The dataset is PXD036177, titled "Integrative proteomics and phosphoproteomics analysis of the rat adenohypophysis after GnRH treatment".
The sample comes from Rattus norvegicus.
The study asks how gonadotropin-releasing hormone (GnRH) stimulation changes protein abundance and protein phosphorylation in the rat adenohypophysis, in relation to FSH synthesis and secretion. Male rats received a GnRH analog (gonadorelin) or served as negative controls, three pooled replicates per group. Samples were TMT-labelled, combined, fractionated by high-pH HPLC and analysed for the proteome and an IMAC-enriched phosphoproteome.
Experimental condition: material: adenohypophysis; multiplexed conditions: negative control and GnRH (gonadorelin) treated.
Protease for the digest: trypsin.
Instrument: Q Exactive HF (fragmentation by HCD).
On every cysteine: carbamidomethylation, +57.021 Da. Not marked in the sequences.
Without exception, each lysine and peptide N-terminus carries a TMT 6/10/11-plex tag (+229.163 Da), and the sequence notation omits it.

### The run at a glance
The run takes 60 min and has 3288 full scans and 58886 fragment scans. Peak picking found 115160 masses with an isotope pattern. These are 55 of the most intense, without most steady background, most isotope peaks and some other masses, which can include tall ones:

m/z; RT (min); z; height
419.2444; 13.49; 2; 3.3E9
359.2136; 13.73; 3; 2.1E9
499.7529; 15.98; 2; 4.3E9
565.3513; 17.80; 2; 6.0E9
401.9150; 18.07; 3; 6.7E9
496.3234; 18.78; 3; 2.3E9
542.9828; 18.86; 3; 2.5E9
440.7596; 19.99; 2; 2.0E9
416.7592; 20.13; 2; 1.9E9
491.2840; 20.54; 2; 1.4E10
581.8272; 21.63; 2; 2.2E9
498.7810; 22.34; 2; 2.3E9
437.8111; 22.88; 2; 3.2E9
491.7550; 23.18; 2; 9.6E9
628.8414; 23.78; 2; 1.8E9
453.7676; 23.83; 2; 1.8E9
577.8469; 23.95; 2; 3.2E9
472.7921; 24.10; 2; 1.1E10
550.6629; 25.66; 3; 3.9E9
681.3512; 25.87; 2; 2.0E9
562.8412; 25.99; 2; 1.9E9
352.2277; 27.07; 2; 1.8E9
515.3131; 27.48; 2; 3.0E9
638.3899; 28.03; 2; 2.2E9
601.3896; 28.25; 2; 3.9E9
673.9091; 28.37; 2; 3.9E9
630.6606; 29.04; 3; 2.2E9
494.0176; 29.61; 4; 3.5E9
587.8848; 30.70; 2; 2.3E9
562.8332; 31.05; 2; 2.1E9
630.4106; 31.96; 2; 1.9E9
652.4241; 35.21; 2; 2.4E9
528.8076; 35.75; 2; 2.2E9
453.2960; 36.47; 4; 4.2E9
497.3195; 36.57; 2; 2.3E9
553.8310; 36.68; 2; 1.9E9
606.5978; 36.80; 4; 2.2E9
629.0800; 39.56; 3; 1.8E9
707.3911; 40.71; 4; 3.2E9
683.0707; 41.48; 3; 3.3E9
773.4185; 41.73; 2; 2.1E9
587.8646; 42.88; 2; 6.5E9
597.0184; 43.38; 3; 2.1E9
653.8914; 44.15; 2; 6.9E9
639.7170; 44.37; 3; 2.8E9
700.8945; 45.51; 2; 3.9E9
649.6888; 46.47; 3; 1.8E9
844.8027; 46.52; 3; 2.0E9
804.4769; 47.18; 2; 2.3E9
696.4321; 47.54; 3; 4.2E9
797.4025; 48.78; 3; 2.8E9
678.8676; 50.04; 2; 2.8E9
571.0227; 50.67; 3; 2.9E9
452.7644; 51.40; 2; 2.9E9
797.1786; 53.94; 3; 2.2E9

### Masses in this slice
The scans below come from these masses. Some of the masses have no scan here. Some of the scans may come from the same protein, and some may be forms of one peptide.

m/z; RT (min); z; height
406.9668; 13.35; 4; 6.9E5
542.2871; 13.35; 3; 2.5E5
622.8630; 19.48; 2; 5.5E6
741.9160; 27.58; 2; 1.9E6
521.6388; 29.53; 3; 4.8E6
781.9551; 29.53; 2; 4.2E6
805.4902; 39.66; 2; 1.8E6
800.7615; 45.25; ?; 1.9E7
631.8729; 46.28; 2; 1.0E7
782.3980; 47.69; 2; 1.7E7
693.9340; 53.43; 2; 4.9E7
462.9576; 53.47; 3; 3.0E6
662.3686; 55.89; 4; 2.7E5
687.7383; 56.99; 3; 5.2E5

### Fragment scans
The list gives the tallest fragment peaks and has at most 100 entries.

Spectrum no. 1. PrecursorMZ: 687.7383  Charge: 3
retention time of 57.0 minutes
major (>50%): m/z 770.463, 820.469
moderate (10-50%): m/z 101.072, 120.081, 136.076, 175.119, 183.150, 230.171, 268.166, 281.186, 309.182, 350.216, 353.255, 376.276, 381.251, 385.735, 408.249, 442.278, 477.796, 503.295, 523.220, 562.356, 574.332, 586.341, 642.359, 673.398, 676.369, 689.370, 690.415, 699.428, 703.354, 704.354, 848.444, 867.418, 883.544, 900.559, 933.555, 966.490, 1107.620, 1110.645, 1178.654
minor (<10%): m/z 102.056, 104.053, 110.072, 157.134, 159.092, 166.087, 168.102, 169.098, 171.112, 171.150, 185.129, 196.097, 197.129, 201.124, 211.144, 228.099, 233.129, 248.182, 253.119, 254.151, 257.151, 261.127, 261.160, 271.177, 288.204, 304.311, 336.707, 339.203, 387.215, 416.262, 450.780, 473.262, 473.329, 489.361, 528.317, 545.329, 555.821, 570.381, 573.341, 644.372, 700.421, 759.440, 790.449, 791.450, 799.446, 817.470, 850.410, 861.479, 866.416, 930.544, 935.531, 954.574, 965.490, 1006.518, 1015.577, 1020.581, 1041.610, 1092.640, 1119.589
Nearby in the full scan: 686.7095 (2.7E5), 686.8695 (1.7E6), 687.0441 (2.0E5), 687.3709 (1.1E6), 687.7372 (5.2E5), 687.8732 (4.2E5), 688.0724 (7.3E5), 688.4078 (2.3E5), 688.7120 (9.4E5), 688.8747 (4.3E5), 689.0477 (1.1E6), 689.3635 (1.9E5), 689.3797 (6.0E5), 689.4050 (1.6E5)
Fragment annotation: y_1+ = 175.119, y_2+ = 288.204, y_3+ = 416.262, y_4+ = 503.295, y_5+ = 574.332, y_6+ = 673.398, y_7+ = 820.469, y_8+ = 933.555, y_9+ = 1020.581, y_10+ = 1107.620, y_11+ = 1178.654, b_3+ = 586.341, b_4+ = 699.428, b_5+ = 770.463, b_6+ = 883.544, b_8+ = 1041.610, y_2-NH3+ = 271.177, b_9-H2O+ = 1110.645, immonium Q = 101.072, immonium F = 120.081, intact tag = 230.171
Candidates, best first:
#1 DQLLAIASSLFVASQLR (confidence 99%)

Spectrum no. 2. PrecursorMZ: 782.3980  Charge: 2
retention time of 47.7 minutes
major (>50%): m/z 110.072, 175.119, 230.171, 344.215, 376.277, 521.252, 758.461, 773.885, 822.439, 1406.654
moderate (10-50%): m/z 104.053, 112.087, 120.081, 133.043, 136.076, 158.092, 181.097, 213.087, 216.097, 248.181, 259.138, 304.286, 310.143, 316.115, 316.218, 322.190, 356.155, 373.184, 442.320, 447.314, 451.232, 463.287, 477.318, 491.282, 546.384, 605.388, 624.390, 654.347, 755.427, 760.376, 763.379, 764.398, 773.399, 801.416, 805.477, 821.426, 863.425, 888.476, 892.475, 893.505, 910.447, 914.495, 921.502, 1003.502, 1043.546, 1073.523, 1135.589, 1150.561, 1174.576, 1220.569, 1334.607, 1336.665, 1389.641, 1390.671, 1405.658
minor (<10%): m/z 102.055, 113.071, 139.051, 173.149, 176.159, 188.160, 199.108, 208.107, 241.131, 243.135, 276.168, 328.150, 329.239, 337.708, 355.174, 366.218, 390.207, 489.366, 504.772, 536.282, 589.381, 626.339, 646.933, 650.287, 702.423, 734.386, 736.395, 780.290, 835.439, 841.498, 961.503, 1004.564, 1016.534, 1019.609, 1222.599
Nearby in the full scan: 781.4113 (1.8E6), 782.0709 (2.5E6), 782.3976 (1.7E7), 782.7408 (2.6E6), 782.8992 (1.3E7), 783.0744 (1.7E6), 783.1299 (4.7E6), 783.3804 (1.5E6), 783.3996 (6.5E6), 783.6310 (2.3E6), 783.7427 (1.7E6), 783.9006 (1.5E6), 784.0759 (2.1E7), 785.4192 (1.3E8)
Fragment annotation: y_1+ = 175.119, y_2+ = 276.168, y_3+ = 390.207, y_4+ = 521.252, y_5+ = 650.287, y_6+ = 763.379, y_7+ = 910.447, y_8+ = 1073.523, y_9+ = 1220.569, b_1+ = 344.215, b_2+ = 491.282, b_3+ = 654.347, b_4+ = 801.416, b_5+ = 914.495, b_6+ = 1043.546, b_7+ = 1174.576, y_1-NH3+ = 158.092, y_2-NH3+ = 259.138, y_3-NH3+ = 373.184, a_1+ = 316.218, a_2+ = 463.287, p-H2O++ = 773.399, p-NH3++ = 773.885, immonium E = 102.055, immonium M = 104.053, immonium R-NH3 = 112.087, immonium F = 120.081, immonium Y = 136.076, intact tag = 230.171
Candidates, best first:
#1 NFYFLEMNTR (confidence 99%)
Likely interfering peptide: VLYCGVCSLPTEYCEYM[+15.9949]PDVAK, 4+, precursor 782.88. Ions: y_1+ = 376.277, y_2+ = 447.314, y_3+ = 546.384, b_3+ = 605.388, y_5+ = 758.461, b_5+ = 822.439

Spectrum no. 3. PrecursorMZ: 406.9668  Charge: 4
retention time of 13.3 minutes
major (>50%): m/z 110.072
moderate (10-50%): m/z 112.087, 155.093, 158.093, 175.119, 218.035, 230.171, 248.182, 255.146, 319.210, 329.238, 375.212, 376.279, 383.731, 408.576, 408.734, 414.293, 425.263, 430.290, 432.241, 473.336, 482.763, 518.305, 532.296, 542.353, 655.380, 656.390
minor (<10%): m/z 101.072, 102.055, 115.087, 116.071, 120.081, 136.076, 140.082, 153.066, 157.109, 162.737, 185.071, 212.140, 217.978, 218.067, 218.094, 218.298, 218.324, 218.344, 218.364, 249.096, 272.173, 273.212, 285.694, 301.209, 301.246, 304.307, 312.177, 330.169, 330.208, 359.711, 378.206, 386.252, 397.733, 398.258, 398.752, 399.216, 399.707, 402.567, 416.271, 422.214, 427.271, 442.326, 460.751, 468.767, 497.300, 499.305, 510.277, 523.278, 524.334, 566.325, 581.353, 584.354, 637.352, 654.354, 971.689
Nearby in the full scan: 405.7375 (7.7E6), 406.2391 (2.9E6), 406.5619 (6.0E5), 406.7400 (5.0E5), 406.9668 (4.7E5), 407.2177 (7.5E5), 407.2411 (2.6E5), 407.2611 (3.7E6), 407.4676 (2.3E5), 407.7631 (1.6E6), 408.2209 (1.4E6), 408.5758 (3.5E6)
Fragment annotation: y_1+ = 175.119, y_2+ = 312.177, y_3+ = 425.263, y_4+ = 524.334, y_5+ = 581.353, y_6++ = 359.711, b_1+ = 329.238, b_2+ = 416.271, y_1-H2O+ = 157.109, y_1-NH3+ = 158.093, b_2-H2O+ = 398.258, b_3-H2O+ = 499.305, a_1+ = 301.246, internal QHGV = 422.214, immonium Q = 101.072, immonium H = 110.072, immonium R-NH3 = 112.087, intact tag = 230.171
Candidates, best first:
#1 VSTM[+15.9949]DQHGVLHR (confidence 95%)

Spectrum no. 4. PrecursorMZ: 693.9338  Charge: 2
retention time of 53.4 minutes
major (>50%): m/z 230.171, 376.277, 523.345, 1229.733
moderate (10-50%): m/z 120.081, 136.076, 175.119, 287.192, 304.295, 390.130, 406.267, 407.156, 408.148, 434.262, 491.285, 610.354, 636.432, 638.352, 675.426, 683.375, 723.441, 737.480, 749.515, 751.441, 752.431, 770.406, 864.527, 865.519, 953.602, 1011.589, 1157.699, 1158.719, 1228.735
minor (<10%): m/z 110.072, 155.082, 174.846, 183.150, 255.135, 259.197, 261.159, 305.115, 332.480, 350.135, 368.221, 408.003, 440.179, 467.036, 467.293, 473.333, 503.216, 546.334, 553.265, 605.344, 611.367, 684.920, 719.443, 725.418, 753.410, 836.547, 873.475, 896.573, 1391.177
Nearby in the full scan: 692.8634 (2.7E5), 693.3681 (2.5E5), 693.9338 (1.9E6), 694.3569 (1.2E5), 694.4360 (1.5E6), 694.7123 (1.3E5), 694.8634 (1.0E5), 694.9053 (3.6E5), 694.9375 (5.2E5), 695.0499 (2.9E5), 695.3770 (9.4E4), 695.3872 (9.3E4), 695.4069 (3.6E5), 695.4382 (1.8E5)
Fragment annotation: y_1+ = 376.277, y_2+ = 523.345, y_3+ = 636.432, y_4+ = 749.515, y_5+ = 896.573, y_6+ = 953.602, b_1+ = 287.192, b_2+ = 434.262, b_3+ = 491.285, b_4+ = 638.352, b_5+ = 751.441, b_6+ = 864.527, b_7+ = 1011.589, a_1+ = 259.197, a_2+ = 406.267, a_4+ = 610.354, a_5+ = 723.441, p-H2O++ = 684.920, internal FI = 261.159, immonium F = 120.081, intact tag = 230.171
Candidates, best first:
#1 GFGFILFK (confidence 99%)

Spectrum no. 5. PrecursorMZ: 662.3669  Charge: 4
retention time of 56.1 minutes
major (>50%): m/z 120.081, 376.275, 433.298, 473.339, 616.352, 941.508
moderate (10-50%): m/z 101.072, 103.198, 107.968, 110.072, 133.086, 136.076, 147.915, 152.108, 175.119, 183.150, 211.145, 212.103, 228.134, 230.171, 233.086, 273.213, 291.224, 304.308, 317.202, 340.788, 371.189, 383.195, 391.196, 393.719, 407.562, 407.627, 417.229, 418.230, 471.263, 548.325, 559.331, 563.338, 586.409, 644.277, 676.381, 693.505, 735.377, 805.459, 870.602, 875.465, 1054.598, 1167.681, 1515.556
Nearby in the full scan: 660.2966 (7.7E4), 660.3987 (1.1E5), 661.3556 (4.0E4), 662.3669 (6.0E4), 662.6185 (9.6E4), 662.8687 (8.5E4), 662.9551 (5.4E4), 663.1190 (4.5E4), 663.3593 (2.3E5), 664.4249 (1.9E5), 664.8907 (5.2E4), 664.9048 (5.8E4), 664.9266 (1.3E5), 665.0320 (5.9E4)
Fragment annotation: y_1+ = 376.275, y_2+ = 433.298, y_3+ = 548.325, y_4+ = 676.381, b_1+ = 317.202, b_3+ = 559.331, b_4+ = 616.352, b_7+ = 941.508, b_8+ = 1054.598, b_9+ = 1167.681, y_5-H2O++ = 393.719, internal GPLD = 383.195, internal INY = 391.196, immonium Q = 101.072, immonium Y = 136.076, intact tag = 230.171
Candidates, best first:
#1 SLEGPLDLINYIDVAQQDGK (confidence 99%)

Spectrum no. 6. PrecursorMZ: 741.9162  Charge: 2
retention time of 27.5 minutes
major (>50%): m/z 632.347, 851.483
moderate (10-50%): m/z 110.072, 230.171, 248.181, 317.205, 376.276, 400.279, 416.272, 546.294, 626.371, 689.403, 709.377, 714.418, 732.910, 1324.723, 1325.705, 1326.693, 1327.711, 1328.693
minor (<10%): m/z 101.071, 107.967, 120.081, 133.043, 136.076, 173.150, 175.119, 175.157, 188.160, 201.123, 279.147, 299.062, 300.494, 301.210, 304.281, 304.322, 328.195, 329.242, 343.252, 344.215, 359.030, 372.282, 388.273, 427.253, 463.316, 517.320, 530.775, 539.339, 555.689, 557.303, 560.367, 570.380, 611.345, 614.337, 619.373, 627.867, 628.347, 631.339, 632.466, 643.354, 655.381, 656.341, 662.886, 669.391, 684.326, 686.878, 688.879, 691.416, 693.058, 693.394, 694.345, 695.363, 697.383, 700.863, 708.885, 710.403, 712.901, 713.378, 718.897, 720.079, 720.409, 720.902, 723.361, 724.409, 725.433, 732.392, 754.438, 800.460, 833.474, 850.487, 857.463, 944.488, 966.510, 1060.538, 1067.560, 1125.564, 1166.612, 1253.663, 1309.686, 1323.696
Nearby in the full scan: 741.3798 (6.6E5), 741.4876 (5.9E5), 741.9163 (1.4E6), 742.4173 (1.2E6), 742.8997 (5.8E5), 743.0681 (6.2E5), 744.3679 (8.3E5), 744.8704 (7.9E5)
Fragment annotation: y_1+ = 376.276, y_2+ = 539.339, y_3+ = 626.371, y_4+ = 754.438, y_5+ = 851.483, y_6+ = 966.510, y_7+ = 1067.560, b_1+ = 317.205, b_2+ = 416.272, b_3+ = 517.320, b_4+ = 632.347, b_6+ = 857.463, b_7+ = 944.488, y_5-H2O+ = 833.474, b_4-H2O+ = 614.337, a_2+ = 388.273, p-H2O++ = 732.910, immonium Q = 101.071, immonium Y = 136.076, intact tag = 230.171
Candidates, best first:
#1 SVTDPQSYK (confidence 99%)

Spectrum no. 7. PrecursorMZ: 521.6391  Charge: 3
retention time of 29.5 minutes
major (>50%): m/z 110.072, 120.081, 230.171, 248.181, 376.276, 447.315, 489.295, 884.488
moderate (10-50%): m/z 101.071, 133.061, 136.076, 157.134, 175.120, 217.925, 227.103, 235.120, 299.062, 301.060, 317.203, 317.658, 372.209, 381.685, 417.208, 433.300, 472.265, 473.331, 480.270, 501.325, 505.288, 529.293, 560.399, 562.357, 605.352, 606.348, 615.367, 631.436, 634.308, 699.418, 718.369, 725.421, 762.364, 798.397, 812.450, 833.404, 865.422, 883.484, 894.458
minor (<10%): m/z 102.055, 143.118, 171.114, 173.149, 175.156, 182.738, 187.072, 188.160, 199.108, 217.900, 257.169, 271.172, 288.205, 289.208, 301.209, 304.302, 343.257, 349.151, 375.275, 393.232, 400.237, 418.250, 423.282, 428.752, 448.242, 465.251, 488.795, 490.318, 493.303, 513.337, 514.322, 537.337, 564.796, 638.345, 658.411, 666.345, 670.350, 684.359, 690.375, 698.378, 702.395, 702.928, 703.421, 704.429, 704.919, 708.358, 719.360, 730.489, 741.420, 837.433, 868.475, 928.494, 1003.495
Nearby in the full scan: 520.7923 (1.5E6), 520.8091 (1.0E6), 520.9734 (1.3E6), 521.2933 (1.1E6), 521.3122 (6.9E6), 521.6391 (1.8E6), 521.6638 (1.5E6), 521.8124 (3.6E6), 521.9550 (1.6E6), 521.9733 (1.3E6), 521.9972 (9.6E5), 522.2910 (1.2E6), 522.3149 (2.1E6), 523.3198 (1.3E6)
Fragment annotation: y_1+ = 376.276, y_2+ = 447.315, y_3+ = 560.399, y_4+ = 631.436, b_1+ = 301.209, b_2+ = 448.242, b_4+ = 634.308, b_5+ = 762.364, b_6+ = 833.404, b_8+ = 1003.495, b_7-CH4SO+ = 868.475, immonium Q = 101.071, immonium E = 102.055, intact tag = 230.171
Candidates, best first:
#1 AM[+15.9949]GEQAVALAK (confidence 99%)

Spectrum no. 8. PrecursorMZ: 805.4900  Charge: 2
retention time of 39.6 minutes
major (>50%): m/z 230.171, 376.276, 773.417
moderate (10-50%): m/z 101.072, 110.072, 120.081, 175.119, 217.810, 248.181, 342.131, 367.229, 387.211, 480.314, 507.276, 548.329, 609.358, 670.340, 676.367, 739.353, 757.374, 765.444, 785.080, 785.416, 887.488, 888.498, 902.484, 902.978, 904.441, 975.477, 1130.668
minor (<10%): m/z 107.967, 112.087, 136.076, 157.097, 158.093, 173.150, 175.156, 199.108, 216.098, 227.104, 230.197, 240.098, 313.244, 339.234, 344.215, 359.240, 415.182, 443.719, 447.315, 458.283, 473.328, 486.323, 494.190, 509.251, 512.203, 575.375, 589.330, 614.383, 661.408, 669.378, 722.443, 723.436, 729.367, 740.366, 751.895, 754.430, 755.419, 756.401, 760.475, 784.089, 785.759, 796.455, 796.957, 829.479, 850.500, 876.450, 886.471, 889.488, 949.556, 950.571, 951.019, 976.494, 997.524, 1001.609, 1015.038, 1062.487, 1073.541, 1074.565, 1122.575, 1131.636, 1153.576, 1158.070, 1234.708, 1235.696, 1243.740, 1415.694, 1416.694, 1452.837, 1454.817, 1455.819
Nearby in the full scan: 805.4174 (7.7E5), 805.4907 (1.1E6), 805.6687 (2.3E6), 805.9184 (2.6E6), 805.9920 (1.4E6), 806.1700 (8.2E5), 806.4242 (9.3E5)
Fragment annotation: y_1+ = 376.276, y_3+ = 548.329, y_4+ = 661.408, y_5+ = 760.475, y_7+ = 1001.609, y_8+ = 1130.668, y_9+ = 1243.740, b_1+ = 367.229, b_2+ = 480.314, b_3+ = 609.358, b_4+ = 722.443, b_5+ = 850.500, b_6+ = 949.556, b_9+ = 1234.708, a_1+ = 339.234, immonium Q = 101.072, immonium H = 110.072, intact tag = 230.171
Candidates, best first:
#1 HIEIQVLGDK (confidence 99%)

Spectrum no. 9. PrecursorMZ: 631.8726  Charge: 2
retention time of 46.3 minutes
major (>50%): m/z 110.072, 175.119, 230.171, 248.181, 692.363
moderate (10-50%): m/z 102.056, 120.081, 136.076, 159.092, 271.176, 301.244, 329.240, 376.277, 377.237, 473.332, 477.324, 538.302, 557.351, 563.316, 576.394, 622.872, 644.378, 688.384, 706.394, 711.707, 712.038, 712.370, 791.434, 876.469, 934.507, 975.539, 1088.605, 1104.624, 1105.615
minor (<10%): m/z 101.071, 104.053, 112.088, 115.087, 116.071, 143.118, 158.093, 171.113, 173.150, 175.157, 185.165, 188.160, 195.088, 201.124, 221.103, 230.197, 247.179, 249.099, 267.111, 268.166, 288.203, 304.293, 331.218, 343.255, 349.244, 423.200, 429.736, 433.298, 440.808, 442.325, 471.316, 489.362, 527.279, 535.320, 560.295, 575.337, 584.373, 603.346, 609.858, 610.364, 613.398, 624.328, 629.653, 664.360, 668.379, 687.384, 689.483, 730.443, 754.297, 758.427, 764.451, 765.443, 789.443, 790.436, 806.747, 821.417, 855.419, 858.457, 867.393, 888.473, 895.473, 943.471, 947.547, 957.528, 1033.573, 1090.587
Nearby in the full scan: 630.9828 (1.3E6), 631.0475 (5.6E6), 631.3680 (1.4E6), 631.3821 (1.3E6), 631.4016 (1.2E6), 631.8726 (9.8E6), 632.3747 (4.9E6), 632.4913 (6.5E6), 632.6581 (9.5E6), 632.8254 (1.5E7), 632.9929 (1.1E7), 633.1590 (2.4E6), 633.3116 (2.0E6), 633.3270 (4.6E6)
Fragment annotation: y_1+ = 175.119, y_2+ = 288.203, y_6+ = 706.394, y_7+ = 821.417, y_8+ = 934.507, b_1+ = 329.240, b_2+ = 442.325, b_3+ = 557.351, b_4+ = 688.384, b_5+ = 789.443, b_6+ = 876.469, b_7+ = 975.539, y_1-NH3+ = 158.093, y_2-NH3+ = 271.176, b_6-H2O+ = 858.457, b_7-H2O+ = 957.528, a_1+ = 301.244, a_7+ = 947.547, p-H2O++ = 622.872, immonium M = 104.053, immonium R-NH3 = 112.088, intact tag = 230.171
Candidates, best first:
#1 VLDMTSVIR (confidence 99%)

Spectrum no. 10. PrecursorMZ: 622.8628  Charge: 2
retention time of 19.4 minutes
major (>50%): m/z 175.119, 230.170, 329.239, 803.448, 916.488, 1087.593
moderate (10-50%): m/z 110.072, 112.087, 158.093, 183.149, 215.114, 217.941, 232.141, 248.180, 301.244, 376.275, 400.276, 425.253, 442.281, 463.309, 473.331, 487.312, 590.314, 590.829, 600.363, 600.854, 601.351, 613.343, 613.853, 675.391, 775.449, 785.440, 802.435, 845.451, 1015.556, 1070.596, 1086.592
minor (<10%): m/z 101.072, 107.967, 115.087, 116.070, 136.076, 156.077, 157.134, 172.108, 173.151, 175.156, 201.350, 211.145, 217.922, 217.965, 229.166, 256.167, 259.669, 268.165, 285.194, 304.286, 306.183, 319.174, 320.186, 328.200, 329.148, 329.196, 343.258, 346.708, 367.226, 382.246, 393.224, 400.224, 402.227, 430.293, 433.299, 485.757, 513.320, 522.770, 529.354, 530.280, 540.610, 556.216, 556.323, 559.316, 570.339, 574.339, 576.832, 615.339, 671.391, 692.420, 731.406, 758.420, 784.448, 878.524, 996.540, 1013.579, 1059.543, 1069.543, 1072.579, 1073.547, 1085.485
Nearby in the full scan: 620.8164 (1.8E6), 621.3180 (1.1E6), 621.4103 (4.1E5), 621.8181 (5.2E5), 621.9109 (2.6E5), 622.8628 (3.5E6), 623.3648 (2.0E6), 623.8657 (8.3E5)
Fragment annotation: y_1+ = 175.119, y_2+ = 232.141, y_4+ = 442.281, y_5+ = 570.339, y_6+ = 671.391, y_7+ = 758.420, y_8+ = 845.451, y_9+ = 916.488, b_1+ = 329.239, b_2+ = 400.276, b_3+ = 487.312, b_4+ = 574.339, b_5+ = 675.391, b_6+ = 803.448, b_8+ = 1013.579, b_9+ = 1070.596, y_1-NH3+ = 158.093, y_2-NH3+ = 215.114, y_3-NH3+ = 328.200, y_4-NH3+ = 425.253, b_4-H2O+ = 556.323, b_6-H2O+ = 785.440, a_1+ = 301.244, a_6+ = 775.449, p-H2O++ = 613.853, internal PL-CO = 183.149, internal PL = 211.145, internal PLG = 268.165, immonium Q = 101.072, immonium R-NH3 = 112.087, intact tag = 230.170
Candidates, best first:
#1 VASSTQPLGR (confidence 99%)

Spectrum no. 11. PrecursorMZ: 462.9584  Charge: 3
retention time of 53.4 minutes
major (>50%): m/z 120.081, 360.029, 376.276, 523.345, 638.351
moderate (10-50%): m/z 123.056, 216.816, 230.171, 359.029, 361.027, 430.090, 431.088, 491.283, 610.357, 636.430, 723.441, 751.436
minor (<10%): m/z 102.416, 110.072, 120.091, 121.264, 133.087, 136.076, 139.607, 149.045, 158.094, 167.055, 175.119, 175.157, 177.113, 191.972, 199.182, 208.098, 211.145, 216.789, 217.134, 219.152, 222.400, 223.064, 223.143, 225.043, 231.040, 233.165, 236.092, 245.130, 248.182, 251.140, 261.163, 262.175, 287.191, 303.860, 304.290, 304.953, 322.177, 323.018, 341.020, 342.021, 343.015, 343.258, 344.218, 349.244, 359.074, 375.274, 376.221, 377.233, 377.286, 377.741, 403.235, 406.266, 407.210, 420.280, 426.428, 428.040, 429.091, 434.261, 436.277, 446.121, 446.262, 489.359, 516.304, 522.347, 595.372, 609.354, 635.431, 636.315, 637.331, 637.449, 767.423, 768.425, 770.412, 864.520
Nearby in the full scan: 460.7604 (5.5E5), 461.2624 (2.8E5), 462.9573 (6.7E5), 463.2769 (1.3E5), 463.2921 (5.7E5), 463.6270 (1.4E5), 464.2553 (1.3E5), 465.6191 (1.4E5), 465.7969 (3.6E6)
Same neutral mass as scan 4, at another charge and at about the same time. The peaks in common include scan 4's b_2+, b_3+, b_4+, b_5+, b_6+, y_1+, y_2+ and y_3+.
Fragment annotation: y_1+ = 376.276, y_2+ = 523.345, y_2++ = 262.175, y_3+ = 636.430, b_1+ = 287.191, b_2+ = 434.261, b_3+ = 491.283, b_4+ = 638.351, b_5+ = 751.436, b_6+ = 864.520, a_2+ = 406.266, a_4+ = 610.357, a_5+ = 723.441, immonium F = 120.081, intact tag = 230.171
Candidates, best first:
#1 GFGFILFK (confidence 99%)

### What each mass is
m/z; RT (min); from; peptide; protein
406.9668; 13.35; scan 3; VSTM[+15.9949]DQHGVLHR; Itgb1bp1
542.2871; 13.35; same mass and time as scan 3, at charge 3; VSTM[+15.9949]DQHGVLHR; Itgb1bp1
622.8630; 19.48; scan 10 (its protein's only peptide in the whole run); VASSTQPLGR; Rnf214 (rests on one peptide)
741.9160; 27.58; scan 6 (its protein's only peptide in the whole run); SVTDPQSYK; Slc25a21 (rests on one peptide)
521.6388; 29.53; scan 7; AM[+15.9949]GEQAVALAK; Pcca
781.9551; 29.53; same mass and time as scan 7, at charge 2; AM[+15.9949]GEQAVALAK; Pcca
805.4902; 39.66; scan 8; HIEIQVLGDK; Pcca
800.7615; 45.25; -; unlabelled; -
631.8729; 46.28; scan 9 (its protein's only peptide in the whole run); VLDMTSVIR; RCG36716, isoform CRA_c (A6JS36) (rests on one peptide)
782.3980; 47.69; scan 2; NFYFLEMNTR; Pcca
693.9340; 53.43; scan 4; GFGFILFK; Hnrnpab
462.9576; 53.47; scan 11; GFGFILFK; Hnrnpab
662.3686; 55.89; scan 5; SLEGPLDLINYIDVAQQDGK; Itgb1bp1
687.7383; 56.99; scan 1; DQLLAIASSLFVASQLR; Pcca

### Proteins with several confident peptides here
- Scans 1, 2, 7 and 8: 4 peptides of Propionyl-CoA carboxylase alpha chain, mitochondrial (Pcca, A0A8I6A8G9). These scans cover residues 280-289, 326-336, 355-364 and 534-550 of its 739 residues.
- Scans 3 and 5: 2 peptides of Integrin beta-1-binding protein 1 (Itgb1bp1, A0A8I6GLU4). These scans cover residues 81-100 and 121-132 of its 200 residues.